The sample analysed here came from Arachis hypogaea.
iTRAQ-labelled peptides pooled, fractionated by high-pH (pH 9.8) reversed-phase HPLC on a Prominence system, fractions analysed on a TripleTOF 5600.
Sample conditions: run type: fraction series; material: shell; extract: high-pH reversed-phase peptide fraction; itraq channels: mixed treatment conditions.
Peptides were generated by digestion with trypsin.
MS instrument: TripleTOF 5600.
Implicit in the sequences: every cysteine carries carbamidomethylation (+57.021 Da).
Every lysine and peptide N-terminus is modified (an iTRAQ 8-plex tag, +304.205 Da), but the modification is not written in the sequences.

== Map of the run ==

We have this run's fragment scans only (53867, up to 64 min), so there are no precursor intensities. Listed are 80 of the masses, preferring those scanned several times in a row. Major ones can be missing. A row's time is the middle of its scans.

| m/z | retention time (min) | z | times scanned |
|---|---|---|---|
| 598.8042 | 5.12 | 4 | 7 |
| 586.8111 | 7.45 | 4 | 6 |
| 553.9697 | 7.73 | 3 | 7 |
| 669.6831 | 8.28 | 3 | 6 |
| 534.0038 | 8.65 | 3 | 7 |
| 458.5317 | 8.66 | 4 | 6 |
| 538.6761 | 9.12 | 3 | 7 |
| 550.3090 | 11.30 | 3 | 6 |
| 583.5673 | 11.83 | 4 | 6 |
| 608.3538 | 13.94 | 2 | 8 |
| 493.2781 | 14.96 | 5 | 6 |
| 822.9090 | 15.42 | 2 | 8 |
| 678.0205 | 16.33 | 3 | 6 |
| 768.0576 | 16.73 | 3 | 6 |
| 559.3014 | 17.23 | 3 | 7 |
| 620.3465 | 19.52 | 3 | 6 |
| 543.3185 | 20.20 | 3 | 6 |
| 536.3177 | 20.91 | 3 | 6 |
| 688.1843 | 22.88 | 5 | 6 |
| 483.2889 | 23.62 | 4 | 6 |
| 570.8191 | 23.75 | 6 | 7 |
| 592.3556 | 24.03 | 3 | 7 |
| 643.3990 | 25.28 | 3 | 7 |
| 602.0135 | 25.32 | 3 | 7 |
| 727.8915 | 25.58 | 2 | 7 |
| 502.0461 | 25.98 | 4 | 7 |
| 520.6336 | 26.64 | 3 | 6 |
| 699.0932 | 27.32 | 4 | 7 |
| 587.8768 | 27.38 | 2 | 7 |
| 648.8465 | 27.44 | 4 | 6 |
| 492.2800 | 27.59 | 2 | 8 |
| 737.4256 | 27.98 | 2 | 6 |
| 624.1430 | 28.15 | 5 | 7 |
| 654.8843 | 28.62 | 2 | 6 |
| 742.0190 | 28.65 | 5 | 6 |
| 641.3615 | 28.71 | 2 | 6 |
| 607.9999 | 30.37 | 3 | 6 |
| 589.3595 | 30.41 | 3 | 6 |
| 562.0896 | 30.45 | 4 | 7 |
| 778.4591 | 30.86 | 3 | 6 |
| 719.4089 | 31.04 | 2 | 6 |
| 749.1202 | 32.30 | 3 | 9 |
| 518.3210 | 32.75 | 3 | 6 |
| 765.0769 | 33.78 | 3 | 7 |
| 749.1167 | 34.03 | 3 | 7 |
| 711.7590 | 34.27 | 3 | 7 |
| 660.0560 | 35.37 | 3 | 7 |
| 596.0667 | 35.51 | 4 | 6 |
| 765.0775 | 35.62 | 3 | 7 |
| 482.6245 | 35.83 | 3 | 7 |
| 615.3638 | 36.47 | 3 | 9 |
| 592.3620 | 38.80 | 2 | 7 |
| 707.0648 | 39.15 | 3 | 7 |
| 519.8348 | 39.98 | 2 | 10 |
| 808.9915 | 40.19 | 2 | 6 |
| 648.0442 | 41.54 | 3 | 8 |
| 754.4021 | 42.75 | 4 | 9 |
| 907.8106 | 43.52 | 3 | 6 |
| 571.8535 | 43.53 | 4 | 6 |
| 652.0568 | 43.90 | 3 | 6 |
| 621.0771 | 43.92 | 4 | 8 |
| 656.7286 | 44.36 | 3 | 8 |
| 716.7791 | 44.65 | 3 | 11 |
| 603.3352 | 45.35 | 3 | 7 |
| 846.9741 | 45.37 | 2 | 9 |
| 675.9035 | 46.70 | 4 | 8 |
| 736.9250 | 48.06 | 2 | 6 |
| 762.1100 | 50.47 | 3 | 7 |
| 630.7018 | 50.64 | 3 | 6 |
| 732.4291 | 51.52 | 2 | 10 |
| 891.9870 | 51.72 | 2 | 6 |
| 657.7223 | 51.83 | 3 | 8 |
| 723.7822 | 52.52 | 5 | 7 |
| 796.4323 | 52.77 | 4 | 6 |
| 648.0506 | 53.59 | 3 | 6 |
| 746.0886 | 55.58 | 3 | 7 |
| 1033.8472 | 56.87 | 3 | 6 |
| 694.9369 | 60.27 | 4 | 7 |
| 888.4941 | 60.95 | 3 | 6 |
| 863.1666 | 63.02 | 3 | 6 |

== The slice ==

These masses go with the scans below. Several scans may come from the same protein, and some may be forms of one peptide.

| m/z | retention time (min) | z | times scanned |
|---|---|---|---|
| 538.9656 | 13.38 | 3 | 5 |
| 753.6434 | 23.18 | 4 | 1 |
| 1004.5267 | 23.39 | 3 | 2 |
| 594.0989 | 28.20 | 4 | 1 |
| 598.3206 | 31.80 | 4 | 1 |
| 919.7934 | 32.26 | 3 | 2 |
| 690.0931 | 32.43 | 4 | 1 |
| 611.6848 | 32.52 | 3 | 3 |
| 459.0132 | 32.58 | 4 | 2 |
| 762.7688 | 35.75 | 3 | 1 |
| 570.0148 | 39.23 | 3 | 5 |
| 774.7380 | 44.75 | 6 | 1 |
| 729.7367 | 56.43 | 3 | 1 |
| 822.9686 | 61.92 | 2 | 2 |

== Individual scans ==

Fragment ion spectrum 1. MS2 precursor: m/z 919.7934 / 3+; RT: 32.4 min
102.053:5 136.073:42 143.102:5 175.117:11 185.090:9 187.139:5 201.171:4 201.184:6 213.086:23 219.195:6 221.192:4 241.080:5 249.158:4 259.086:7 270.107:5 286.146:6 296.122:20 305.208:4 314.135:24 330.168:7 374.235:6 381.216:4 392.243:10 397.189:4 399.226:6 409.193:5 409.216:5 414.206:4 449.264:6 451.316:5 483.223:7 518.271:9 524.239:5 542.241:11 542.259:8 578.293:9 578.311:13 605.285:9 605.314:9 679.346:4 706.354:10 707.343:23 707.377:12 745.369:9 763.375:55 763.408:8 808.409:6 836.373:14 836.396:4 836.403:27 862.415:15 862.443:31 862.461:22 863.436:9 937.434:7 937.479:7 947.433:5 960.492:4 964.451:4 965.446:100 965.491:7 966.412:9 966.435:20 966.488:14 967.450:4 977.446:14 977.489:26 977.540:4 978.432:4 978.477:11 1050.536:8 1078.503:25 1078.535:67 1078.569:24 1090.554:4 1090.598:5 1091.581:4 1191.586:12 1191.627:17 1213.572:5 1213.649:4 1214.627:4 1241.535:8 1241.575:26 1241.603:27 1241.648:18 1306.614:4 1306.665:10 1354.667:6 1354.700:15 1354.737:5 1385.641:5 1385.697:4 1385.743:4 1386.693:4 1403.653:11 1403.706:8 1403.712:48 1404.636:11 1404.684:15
Peptide call: SGEEEELYLPDTIDVGTSSQQR
Confidence: 0.99
Protein: Ras-related protein Rab7 (Ahy_B03g068119, M1FT17)
Fragment matches: 175.117 -> y_1; 286.146 -> y_2-NH3; 296.122 -> int. PDT-H2O; 314.135 -> int. PDT; 330.168 -> int. DTI; 392.243 -> b_1; 414.206 -> y_3-NH3; 449.264 -> b_2; 518.271 -> y_4; 542.241 -> int. PDTID; 578.311 -> b_3; 706.354 -> y_6; 707.343 -> b_4; 745.369 -> y_7-H2O; 763.375 -> y_7; 836.396 -> b_5; 862.443 -> y_8; 947.433 -> b_6-H2O; 965.446 -> b_6; 977.446 -> y_9; 1078.535 -> b_7; 1090.554 -> y_10; 1191.586 -> y_11; 1241.575 -> b_8; 1306.614 -> y_12; 1354.667 -> b_9; 1385.641 -> y_13-H2O; 1403.653 -> y_13

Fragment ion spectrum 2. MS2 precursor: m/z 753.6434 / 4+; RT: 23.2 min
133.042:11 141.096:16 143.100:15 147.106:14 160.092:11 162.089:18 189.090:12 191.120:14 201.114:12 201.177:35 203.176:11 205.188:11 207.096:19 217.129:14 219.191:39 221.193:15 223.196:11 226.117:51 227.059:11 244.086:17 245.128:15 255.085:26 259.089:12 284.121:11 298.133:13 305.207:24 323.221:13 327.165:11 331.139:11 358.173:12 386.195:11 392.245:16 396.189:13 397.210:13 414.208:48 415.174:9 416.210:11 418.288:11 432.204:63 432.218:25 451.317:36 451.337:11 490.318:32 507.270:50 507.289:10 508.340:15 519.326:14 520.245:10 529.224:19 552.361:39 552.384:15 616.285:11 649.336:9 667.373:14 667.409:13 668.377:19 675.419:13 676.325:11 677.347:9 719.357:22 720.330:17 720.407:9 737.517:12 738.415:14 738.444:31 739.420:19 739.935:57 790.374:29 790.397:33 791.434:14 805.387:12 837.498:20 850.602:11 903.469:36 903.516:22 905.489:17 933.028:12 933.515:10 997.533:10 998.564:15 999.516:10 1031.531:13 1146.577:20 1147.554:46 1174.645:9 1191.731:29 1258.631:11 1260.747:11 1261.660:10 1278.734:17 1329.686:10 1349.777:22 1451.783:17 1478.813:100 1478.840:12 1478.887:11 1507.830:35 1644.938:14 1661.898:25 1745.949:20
Peptide call: KIEPDSAEPSTQDSLEPFPQTS
Confidence: 0.99
Protein: Clp R domain-containing protein (Ahy_A04g017565, A0A445DBG1)
Fragment matches: 189.090 -> y_2-H2O; 207.096 -> y_2; 415.174 -> y_4-NH3; 432.204 -> y_4; 490.318 -> b_3²⁺; 676.325 -> y_6; 737.517 -> b_1; 805.387 -> y_7; 850.602 -> b_2; 1191.731 -> b_5; 1260.747 -> b_6-H2O; 1278.734 -> b_6; 1349.777 -> b_7; 1478.840 -> b_8; 1644.938 -> b_10-H2O; 1745.949 -> b_11-H2O

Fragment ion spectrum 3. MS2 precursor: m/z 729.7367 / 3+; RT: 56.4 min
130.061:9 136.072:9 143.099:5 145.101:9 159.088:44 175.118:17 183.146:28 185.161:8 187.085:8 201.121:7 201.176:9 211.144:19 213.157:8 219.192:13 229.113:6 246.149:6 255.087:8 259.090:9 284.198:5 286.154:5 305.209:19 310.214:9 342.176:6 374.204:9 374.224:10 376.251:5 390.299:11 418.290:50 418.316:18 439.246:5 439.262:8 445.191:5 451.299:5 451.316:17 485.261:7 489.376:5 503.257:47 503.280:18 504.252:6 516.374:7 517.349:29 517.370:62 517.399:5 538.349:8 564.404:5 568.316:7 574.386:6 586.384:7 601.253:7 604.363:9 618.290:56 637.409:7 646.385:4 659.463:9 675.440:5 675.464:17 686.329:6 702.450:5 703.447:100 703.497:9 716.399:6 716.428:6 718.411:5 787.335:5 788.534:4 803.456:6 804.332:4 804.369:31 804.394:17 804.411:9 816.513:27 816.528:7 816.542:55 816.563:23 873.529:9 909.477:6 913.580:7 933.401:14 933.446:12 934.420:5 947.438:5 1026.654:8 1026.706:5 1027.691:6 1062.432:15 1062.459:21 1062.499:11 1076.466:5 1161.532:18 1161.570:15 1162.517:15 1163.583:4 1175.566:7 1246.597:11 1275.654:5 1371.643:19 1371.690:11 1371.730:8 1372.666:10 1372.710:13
Peptide call: IVWIPIVEEWN[Deamidated]EQAR
Confidence: 0.98
Protein: Protein SIEVE ELEMENT OCCLUSION B (Ahy_A09g043248, A0A445BHW9)
Fragment matches: 175.118 -> y_1; 310.214 -> int. PIV; 390.299 -> a_1; 418.290 -> b_1; 489.376 -> a_2; 503.257 -> y_4; 517.370 -> b_2; 601.253 -> y_5-NH3; 618.290 -> y_5; 675.440 -> a_3; 686.329 -> y_11²⁺; 703.447 -> b_3; 787.335 -> y_6-NH3; 788.534 -> a_4; 804.369 -> y_6; 816.528 -> b_4; 913.580 -> b_5; 933.401 -> y_7; 1026.654 -> b_6; 1062.459 -> y_8; 1161.532 -> y_9; 1371.643 -> y_11

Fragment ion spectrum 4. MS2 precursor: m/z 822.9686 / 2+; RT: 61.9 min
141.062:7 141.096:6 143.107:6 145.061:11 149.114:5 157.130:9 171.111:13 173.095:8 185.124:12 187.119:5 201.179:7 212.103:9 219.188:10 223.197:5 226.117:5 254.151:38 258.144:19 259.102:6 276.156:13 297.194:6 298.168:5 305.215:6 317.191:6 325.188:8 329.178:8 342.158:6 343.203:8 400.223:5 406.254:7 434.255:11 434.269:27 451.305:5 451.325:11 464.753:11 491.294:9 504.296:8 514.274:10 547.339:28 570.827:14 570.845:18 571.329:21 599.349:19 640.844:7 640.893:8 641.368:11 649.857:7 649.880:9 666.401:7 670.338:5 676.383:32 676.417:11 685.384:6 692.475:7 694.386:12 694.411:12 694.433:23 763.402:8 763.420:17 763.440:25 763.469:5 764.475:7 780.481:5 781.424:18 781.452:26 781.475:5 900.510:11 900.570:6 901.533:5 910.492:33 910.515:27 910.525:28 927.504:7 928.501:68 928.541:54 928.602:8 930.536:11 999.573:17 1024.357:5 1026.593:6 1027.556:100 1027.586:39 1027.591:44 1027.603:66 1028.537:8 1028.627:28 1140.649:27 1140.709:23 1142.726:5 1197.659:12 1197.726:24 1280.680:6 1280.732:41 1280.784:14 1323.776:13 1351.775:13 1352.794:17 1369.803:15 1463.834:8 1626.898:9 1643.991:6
Peptide call: ELFSFVLGTALGS
Confidence: 0.95
Protein: RNA ligase/cyclic nucleotide phosphodiesterase (Ahy_A05g022492, A0A445D0P9)
Fragment matches: 145.061 -> y_2-H2O; 258.144 -> y_3-H2O; 276.156 -> y_3; 305.215 -> tag ion; 329.178 -> y_4-H2O; 406.254 -> a_1; 434.255 -> b_1; 547.339 -> b_2; 666.401 -> a_3; 694.411 -> b_3; 763.420 -> b_4-H2O; 781.452 -> b_4; 900.510 -> a_5; 910.492 -> b_5-H2O; 928.501 -> b_5; 1027.586 -> b_6; 1140.649 -> b_7; 1197.659 -> b_8; 1280.732 -> b_9-H2O; 1351.775 -> b_10-H2O

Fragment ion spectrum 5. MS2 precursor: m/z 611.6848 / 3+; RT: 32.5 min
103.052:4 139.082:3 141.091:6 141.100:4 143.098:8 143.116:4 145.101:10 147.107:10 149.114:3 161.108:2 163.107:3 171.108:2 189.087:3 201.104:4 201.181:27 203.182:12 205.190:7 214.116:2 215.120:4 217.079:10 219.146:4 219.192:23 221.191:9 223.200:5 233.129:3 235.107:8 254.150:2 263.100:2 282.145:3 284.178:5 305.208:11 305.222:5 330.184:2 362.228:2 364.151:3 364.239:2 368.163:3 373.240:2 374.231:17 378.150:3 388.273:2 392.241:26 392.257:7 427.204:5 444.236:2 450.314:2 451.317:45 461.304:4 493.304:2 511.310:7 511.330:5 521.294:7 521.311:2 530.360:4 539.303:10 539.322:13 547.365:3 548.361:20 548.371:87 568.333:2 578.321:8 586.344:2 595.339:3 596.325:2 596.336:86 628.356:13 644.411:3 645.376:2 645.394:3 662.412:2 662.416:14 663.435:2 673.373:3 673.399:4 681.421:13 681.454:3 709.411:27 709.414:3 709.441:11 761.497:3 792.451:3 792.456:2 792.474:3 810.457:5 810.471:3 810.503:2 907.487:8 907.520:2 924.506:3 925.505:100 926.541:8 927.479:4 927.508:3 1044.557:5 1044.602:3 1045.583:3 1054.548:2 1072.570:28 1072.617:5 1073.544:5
Peptide call: SFGITDFVNPK
Confidence: 0.99
Protein: Alcohol dehydrogenase 1 (Ahy_B08g094338, A0A444Y8L6)
Fragment matches: 364.151 -> int. TDF; 392.241 -> b_1; 451.317 -> y_1; 511.310 -> a_2; 521.294 -> b_2-H2O; 530.360 -> y_2-H2O; 539.322 -> b_2; 548.371 -> y_2; 568.333 -> a_3; 578.321 -> b_3-H2O; 596.336 -> b_3; 645.394 -> y_3-NH3; 662.412 -> y_3; 681.421 -> a_4; 709.414 -> b_4; 761.497 -> y_4; 792.456 -> b_5-H2O; 810.471 -> b_5; 907.487 -> b_6-H2O; 925.505 -> b_6; 1054.548 -> b_7-H2O; 1072.570 -> b_7

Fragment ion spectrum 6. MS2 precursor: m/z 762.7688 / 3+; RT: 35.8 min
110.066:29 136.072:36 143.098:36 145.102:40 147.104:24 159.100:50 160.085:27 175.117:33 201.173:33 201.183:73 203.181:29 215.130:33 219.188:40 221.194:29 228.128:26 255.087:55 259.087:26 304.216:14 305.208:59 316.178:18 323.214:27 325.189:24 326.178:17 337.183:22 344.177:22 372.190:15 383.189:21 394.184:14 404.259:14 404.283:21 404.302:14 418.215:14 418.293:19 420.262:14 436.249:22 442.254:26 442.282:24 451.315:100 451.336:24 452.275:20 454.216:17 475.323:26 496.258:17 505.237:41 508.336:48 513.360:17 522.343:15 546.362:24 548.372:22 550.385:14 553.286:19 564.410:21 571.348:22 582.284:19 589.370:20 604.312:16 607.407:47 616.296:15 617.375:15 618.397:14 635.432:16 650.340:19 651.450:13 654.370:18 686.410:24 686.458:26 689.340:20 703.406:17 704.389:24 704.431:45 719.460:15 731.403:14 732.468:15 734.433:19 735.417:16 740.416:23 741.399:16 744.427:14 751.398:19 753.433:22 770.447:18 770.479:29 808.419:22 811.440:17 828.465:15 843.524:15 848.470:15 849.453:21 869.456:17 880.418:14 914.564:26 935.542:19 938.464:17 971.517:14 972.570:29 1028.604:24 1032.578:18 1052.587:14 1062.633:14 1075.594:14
Peptide call: VAAASPINLEM[Oxidation]VYVGK
Confidence: 0.99
Protein: Protein SIEVE ELEMENT OCCLUSION B (Ahy_A06g029900, A0A445CUI0)
Fragment matches: 404.283 -> b_1; 451.315 -> y_1; 475.323 -> b_2; 508.336 -> y_2; 546.362 -> b_3; 607.407 -> y_3; 686.410 -> b_5-H2O; 704.431 -> b_5; 753.433 -> y_4-NH3; 770.479 -> y_4; 914.564 -> b_7; 1028.604 -> b_8

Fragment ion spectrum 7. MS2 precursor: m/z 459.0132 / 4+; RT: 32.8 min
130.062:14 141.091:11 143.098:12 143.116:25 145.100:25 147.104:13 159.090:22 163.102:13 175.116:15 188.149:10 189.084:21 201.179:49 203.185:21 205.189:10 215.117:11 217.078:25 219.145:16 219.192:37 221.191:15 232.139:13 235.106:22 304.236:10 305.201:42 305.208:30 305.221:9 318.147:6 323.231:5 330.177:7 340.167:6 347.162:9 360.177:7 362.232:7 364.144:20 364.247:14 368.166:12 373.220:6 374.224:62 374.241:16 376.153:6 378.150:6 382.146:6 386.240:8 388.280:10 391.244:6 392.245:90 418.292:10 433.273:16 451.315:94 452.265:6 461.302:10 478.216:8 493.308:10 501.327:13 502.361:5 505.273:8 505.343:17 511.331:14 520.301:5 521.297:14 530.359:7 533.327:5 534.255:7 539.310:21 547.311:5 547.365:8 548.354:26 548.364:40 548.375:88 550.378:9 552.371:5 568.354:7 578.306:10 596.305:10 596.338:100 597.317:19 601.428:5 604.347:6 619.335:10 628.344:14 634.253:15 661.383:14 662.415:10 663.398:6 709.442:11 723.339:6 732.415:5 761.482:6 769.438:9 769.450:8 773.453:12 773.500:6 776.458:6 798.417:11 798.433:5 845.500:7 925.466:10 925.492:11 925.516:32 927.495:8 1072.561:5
The same neutral mass as scan 5, at another charge and at about the same time. Shared peaks include scan 5's b_2, b_3, b_6, b_7, y_1, y_2, y_3 and y_4.
Peptide call: SFGITDFVNPK
Confidence: 0.99
Protein: Alcohol dehydrogenase 1 (Ahy_B08g094338, A0A444Y8L6)
Fragment matches: 364.247 -> a_1; 392.245 -> b_1; 451.315 -> y_1; 521.297 -> b_2-H2O; 530.359 -> y_2-H2O; 539.310 -> b_2; 548.375 -> y_2; 596.338 -> b_3; 662.415 -> y_3; 761.482 -> y_4; 925.492 -> b_6; 1072.561 -> b_7

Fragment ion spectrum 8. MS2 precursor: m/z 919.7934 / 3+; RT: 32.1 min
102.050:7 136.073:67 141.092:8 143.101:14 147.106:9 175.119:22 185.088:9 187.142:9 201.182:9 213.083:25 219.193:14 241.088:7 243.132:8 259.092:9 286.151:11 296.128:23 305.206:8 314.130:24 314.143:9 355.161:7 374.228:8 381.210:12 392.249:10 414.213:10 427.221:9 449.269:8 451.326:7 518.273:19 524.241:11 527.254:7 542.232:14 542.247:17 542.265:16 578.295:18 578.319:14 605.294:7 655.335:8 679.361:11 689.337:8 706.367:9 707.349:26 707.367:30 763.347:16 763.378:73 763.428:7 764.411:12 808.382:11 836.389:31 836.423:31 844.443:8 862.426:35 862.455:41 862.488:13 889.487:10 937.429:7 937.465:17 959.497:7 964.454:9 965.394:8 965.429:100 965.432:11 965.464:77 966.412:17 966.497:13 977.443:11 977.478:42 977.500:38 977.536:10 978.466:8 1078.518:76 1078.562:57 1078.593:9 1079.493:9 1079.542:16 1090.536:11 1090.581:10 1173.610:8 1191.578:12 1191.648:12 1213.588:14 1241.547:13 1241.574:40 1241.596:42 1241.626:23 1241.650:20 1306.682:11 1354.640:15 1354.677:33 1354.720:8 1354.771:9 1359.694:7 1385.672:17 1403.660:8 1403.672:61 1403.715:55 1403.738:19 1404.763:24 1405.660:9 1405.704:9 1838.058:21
Same precursor as scan 1 and at about the same time. Recurring here: that scan's b_9, y_1, y_4, y_7, y_8, y_10, y_11 and y_13.
Peptide call: SGEEEELYLPDTIDVGTSSQQR
Confidence: 0.99
Protein: Ras-related protein Rab7 (Ahy_B03g068119, M1FT17)
Fragment matches: 136.073 -> immonium Y; 175.119 -> y_1; 286.151 -> y_2-NH3; 392.249 -> b_1; 414.213 -> y_3-NH3; 427.221 -> int. LPDT; 449.269 -> b_2; 518.273 -> y_4; 542.247 -> int. PDTID; 578.319 -> b_3; 605.294 -> y_5; 689.337 -> b_4-H2O; 707.349 -> b_4; 763.378 -> y_7; 836.389 -> b_5; 844.443 -> y_8-H2O; 862.426 -> y_8; 965.432 -> b_6; 977.478 -> y_9; 1078.518 -> b_7; 1090.536 -> y_10; 1191.578 -> y_11; 1213.588 -> a_8; 1241.574 -> b_8; 1354.677 -> b_9; 1385.672 -> y_13-H2O; 1403.672 -> y_13

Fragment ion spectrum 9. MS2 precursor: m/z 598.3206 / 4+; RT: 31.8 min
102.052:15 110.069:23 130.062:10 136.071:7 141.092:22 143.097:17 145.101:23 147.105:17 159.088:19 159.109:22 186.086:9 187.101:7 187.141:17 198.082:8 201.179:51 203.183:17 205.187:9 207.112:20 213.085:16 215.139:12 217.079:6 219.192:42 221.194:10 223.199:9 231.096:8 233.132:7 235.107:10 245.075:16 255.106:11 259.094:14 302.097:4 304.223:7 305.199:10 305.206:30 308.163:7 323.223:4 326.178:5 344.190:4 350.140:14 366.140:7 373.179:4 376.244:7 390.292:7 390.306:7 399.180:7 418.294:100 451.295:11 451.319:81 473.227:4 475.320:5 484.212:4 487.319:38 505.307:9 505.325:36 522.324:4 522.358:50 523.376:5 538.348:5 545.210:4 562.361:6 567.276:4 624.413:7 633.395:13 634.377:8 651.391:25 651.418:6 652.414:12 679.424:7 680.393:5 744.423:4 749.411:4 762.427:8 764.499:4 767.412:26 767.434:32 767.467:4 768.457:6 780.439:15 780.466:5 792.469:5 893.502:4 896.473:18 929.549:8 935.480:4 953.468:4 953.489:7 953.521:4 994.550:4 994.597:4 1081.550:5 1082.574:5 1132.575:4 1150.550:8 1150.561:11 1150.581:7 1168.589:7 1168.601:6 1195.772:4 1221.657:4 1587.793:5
Peptide call: ISFDEGQSVETLEEAK
Confidence: 0.99
Protein: CREG-like beta-barrel domain-containing protein (Ahy_A09g046739, A0A445BQS4)
Fragment matches: 302.097 -> int. DEG; 390.306 -> a_1; 418.294 -> b_1; 451.319 -> y_1; 473.227 -> int. ETLE; 487.319 -> b_2-H2O; 505.325 -> b_2; 522.358 -> y_2; 624.413 -> a_3; 633.395 -> y_3-H2O; 634.377 -> b_3-H2O; 651.391 -> y_3; 749.411 -> b_4-H2O; 762.427 -> y_4-H2O; 767.434 -> b_4; 780.439 -> y_4; 896.473 -> b_5; 935.480 -> b_6-H2O; 953.489 -> b_6; 1081.550 -> b_7; 1150.561 -> b_8-H2O; 1168.589 -> b_8

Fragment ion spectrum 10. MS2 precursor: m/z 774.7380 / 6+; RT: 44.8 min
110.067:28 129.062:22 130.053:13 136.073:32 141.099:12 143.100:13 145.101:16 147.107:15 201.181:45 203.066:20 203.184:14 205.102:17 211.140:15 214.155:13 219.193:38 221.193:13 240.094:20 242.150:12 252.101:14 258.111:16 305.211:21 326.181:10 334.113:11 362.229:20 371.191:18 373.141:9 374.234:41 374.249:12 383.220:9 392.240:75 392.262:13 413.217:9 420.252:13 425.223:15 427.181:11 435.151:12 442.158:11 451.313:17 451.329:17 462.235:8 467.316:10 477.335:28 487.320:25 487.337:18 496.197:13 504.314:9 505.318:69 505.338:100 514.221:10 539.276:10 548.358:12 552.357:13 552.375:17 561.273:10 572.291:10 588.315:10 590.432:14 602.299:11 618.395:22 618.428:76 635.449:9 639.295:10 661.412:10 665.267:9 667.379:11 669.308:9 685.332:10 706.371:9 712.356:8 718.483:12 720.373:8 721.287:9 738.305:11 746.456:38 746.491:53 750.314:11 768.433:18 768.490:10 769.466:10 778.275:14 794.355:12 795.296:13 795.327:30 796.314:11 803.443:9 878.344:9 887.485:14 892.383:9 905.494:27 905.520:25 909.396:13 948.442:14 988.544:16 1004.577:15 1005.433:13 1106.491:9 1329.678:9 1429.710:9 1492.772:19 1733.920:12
Peptide call: SLLQIGGGENEHNPLTMSDEQILEQIYSTHVHTDTK
Confidence: 0.90
Protein: a variant or close relative of Protein SIEVE ELEMENT OCCLUSION B (Ahy_A09g043248, A0A445BHW9)
Fragment matches: 305.211 -> tag ion; 371.191 -> int. EQI; 392.240 -> b_1; 435.151 -> int. TMSD; 451.313 -> y_1; 477.335 -> a_2; 487.320 -> b_2-H2O; 505.338 -> b_2; 552.357 -> y_2; 768.433 -> y_4; 803.443 -> y_11²⁺; 887.485 -> y_5-H2O; 905.494 -> y_5; 1004.577 -> y_6; 1492.772 -> y_10; 1733.920 -> y_12

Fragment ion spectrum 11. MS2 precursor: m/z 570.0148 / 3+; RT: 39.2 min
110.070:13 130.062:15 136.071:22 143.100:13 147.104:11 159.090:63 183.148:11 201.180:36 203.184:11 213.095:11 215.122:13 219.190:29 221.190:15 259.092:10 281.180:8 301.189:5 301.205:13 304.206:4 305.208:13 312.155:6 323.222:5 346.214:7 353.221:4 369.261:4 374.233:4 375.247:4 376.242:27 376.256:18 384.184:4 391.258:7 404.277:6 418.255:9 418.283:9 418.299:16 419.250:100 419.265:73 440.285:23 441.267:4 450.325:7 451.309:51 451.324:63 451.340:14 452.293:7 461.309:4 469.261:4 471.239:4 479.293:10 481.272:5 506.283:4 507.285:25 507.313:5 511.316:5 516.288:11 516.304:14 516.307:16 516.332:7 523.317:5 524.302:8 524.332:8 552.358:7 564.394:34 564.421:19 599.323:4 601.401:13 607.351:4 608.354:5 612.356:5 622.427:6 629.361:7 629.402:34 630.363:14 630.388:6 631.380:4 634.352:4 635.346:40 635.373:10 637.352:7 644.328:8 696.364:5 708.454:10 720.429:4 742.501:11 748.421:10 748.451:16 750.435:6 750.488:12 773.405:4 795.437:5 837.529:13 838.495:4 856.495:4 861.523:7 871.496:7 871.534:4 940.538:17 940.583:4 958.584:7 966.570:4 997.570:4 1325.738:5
Peptide call: NPILESWIK
Confidence: 0.99
Protein: Protein SIEVE ELEMENT OCCLUSION B (Ahy_A09g043248, A0A445BHW9)
Fragment matches: 159.090 -> immonium W; 391.258 -> a_1; 419.250 -> b_1; 419.265 -> y_4²⁺; 451.324 -> y_1; 516.307 -> b_2; 601.401 -> a_3; 629.402 -> b_3; 750.488 -> y_3; 837.529 -> y_4; 871.534 -> b_5; 940.538 -> b_6-H2O; 966.570 -> y_5

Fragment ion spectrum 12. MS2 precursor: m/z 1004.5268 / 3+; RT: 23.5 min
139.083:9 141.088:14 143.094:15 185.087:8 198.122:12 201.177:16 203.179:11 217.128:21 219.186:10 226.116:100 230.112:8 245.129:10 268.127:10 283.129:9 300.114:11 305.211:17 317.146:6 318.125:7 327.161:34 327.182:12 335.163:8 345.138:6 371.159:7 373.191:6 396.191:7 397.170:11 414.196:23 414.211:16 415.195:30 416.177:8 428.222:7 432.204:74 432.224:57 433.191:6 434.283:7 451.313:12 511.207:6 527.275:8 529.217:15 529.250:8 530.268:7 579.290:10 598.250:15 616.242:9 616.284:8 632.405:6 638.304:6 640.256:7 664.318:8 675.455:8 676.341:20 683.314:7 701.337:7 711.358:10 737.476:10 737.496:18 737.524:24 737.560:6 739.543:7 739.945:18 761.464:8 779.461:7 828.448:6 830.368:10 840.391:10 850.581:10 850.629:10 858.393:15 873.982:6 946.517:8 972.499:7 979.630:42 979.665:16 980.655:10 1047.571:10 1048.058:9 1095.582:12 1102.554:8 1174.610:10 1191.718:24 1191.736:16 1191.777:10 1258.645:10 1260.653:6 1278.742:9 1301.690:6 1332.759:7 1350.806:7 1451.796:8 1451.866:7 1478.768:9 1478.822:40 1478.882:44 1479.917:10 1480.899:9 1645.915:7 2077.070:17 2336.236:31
Same neutral mass as scan 2, at another charge and at about the same time. The peaks in common include scan 2's b_1, b_5, b_6, b_8 and y_4.
Peptide call: KIEPDSAEPSTQDSLEPFPQTS
Confidence: 0.90
Protein: Clp R domain-containing protein (Ahy_A04g017565, A0A445DBG1)
Fragment matches: 305.211 -> tag ion; 317.146 -> y_3-H2O; 318.125 -> y_3-NH3; 335.163 -> y_3; 345.138 -> int. TQD; 414.196 -> y_4-H2O; 432.204 -> y_4; 676.341 -> y_6; 737.524 -> b_1; 850.581 -> b_2; 873.982 -> b_11-NH3²⁺; 946.517 -> b_12²⁺; 979.630 -> b_3; 1095.582 -> b_15-NH3²⁺; 1191.718 -> b_5; 1278.742 -> b_6; 1332.759 -> b_7-NH3; 1478.822 -> b_8; 1645.915 -> b_10-NH3; 2077.070 -> b_14-NH3; 2336.236 -> b_16

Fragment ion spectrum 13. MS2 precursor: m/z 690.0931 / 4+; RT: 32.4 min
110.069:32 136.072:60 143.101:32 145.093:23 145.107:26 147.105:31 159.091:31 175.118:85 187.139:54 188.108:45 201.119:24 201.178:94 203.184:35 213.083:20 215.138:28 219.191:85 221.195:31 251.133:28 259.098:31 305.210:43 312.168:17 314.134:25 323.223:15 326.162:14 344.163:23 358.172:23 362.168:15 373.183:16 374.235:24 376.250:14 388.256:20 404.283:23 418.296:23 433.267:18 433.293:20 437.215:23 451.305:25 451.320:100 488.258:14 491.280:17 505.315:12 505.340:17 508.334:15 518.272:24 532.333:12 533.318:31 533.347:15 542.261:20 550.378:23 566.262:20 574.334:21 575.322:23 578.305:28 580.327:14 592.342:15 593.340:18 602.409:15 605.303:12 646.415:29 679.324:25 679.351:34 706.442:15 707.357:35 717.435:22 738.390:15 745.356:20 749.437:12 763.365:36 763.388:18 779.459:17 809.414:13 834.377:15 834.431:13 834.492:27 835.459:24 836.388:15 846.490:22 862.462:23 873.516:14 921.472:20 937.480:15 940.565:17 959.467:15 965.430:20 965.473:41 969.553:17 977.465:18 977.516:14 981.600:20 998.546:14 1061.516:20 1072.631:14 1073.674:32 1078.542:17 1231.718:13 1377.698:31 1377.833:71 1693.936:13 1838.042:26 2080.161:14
The same neutral mass as scan 1, in a different charge state and at about the same time. Recurring here: scan 1's b_4, b_5, b_6, b_7, y_1, y_4, y_7 and y_9.
Peptide call: SGEEEELYLPDTIDVGTSSQQR
Confidence: 0.90
Protein: Ras-related protein Rab7 (Ahy_B03g068119, M1FT17)
Fragment matches: 175.118 -> y_1; 305.210 -> tag ion; 373.183 -> y_7-H2O²⁺; 518.272 -> y_4; 578.305 -> b_3; 605.303 -> y_5; 679.351 -> a_4; 707.357 -> b_4; 745.356 -> y_7-H2O; 763.365 -> y_7; 836.388 -> b_5; 959.467 -> y_9-H2O; 965.430 -> b_6; 977.465 -> y_9; 1078.542 -> b_7

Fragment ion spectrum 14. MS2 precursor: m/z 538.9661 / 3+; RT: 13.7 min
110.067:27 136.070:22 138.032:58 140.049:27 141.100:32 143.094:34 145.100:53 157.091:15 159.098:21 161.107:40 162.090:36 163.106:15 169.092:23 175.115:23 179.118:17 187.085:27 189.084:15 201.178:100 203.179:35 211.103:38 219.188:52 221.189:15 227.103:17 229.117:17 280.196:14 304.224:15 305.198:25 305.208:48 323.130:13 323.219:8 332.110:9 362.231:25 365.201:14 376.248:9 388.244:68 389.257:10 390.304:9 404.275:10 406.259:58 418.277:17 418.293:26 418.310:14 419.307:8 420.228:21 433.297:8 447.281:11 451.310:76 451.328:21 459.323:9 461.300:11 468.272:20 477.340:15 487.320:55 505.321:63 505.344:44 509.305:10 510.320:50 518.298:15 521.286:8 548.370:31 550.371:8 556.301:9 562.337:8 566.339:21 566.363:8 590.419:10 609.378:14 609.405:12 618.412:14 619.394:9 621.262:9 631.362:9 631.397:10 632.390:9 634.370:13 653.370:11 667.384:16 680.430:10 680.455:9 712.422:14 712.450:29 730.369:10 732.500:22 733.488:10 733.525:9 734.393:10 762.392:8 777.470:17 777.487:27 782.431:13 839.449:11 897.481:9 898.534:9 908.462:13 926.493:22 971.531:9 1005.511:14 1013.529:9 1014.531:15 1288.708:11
Peptide call: LSLTNDTDK
Confidence: 0.70
Protein: Clp R domain-containing protein (Ahy_A04g017565, A0A445DBG1), if the peptide is right
Fragment matches: 305.208 -> tag ion; 390.304 -> a_1; 418.293 -> b_1; 451.310 -> y_1; 477.340 -> a_2; 487.320 -> b_2-H2O; 505.321 -> b_2; 566.339 -> y_2; 590.419 -> a_3; 618.412 -> b_3; 667.384 -> y_3

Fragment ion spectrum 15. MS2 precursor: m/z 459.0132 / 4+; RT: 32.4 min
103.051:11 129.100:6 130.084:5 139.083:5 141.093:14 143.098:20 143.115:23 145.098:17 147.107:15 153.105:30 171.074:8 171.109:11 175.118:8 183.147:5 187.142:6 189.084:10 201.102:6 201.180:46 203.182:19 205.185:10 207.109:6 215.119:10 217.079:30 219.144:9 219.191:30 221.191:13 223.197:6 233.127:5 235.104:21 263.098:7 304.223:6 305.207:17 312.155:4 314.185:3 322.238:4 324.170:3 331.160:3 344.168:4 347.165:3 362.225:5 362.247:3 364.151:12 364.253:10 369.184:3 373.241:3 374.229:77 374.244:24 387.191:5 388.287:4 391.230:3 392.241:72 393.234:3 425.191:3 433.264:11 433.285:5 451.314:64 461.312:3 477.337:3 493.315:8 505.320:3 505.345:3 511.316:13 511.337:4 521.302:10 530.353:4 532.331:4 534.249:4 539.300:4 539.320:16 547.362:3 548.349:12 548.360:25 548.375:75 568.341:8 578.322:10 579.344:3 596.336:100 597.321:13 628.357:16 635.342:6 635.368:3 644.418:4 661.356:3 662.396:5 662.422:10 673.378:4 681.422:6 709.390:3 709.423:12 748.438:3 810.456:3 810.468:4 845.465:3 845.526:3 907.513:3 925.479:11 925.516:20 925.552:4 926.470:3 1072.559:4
Same precursor as scan 7 and at about the same time. The peaks in common include scan 7's b_1, b_2, b_3, b_6, b_7, y_1, y_2 and y_3.
Peptide call: SFGITDFVNPK
Confidence: 0.99
Protein: Alcohol dehydrogenase 1 (Ahy_B08g094338, A0A444Y8L6)
Fragment matches: 364.151 -> int. TDF; 364.253 -> a_1; 387.191 -> int. GITD; 392.241 -> b_1; 451.314 -> y_1; 511.316 -> a_2; 521.302 -> b_2-H2O; 539.320 -> b_2; 548.375 -> y_2; 568.341 -> a_3; 578.322 -> b_3-H2O; 596.336 -> b_3; 662.422 -> y_3; 681.422 -> a_4; 709.423 -> b_4; 810.468 -> b_5; 925.479 -> b_6; 1072.559 -> b_7

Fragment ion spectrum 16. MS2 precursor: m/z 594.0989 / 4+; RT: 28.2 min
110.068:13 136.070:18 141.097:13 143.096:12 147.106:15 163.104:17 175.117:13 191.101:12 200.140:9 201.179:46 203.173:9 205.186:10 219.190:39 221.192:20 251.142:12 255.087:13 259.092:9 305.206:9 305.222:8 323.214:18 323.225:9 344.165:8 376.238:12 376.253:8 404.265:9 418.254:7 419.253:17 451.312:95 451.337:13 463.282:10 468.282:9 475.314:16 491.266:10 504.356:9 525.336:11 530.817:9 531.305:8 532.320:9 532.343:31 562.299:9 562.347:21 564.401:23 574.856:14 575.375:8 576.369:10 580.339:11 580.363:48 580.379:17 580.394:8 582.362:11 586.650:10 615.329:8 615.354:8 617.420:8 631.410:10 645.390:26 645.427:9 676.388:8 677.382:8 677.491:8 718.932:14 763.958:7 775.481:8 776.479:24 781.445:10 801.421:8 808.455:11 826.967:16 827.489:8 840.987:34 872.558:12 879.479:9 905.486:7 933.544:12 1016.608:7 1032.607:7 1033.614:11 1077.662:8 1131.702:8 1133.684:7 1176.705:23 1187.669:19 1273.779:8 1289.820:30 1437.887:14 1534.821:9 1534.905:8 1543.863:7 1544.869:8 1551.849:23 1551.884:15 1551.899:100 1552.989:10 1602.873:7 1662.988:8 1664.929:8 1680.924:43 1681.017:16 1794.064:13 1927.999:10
Peptide call: RRPYTVVLFDEIEK
Confidence: 0.50
Not ruled out: RRPYSVILFDEIEK (confidence 0.15)
The fragments do not clearly separate these candidates.
Protein: UVR domain-containing protein (Ahy_B03g063911, A0A444ZYU1), if the peptide is right
Fragment matches under the best match: 451.312 -> y_1; 530.817 -> b_6-NH3²⁺; 562.347 -> y_2-H2O; 580.339 -> b_7-NH3²⁺; 580.363 -> y_2; 617.420 -> b_2; 718.932 -> b_9²⁺; 840.987 -> b_11²⁺; 1077.662 -> b_6; 1176.705 -> b_7; 1289.820 -> b_8; 1551.899 -> b_10; 1680.924 -> b_11

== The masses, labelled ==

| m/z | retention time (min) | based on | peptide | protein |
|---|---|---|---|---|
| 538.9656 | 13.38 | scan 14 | LSLTNDTDK (uncertain) | Clp R domain-containing protein (A0A445DBG1), if the peptide is right |
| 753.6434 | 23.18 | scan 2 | KIEPDSAEPSTQDSLEPFPQTS | Clp R domain-containing protein (A0A445DBG1) |
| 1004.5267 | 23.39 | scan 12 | KIEPDSAEPSTQDSLEPFPQTS | Clp R domain-containing protein (A0A445DBG1) |
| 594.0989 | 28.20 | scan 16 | RRPYTVVLFDEIEK (only a guess) | UVR domain-containing protein (A0A444ZYU1), if the peptide is right |
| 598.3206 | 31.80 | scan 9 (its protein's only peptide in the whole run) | ISFDEGQSVETLEEAK | CREG-like beta-barrel domain-containing protein (A0A445BQS4) (rests on one peptide) |
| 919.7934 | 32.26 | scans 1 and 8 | SGEEEELYLPDTIDVGTSSQQR | Ras-related protein Rab7 (M1FT17) |
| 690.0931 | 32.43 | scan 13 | SGEEEELYLPDTIDVGTSSQQR | Ras-related protein Rab7 (M1FT17) |
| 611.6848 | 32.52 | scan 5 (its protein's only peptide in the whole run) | SFGITDFVNPK | Alcohol dehydrogenase 1 (A0A444Y8L6) (rests on one peptide) |
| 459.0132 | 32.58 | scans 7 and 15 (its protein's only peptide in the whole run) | SFGITDFVNPK | Alcohol dehydrogenase 1 (A0A444Y8L6) (rests on one peptide) |
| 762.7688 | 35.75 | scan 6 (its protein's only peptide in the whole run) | VAAASPINLEM[Oxidation]VYVGK | Protein SIEVE ELEMENT OCCLUSION B (A0A445CUI0) (rests on one peptide) |
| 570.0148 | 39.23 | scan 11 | NPILESWIK | Protein SIEVE ELEMENT OCCLUSION B (A0A445BHW9) |
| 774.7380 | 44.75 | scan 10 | SLLQIGGGENEHNPLTMSDEQILEQIYSTHVHTDTK | a variant or close relative of Protein SIEVE ELEMENT OCCLUSION B (A0A445BHW9) |
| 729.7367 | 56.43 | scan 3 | IVWIPIVEEWN[Deamidated]EQAR | Protein SIEVE ELEMENT OCCLUSION B (A0A445BHW9) |
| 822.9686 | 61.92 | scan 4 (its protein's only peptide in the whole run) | ELFSFVLGTALGS | RNA ligase/cyclic nucleotide phosphodiesterase (A0A445D0P9) (rests on one peptide) |

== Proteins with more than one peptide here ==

- Scans 3, 10 and 11: 3 peptides of Protein SIEVE ELEMENT OCCLUSION B (Ahy_A09g043248, A0A445BHW9) or of its close relatives.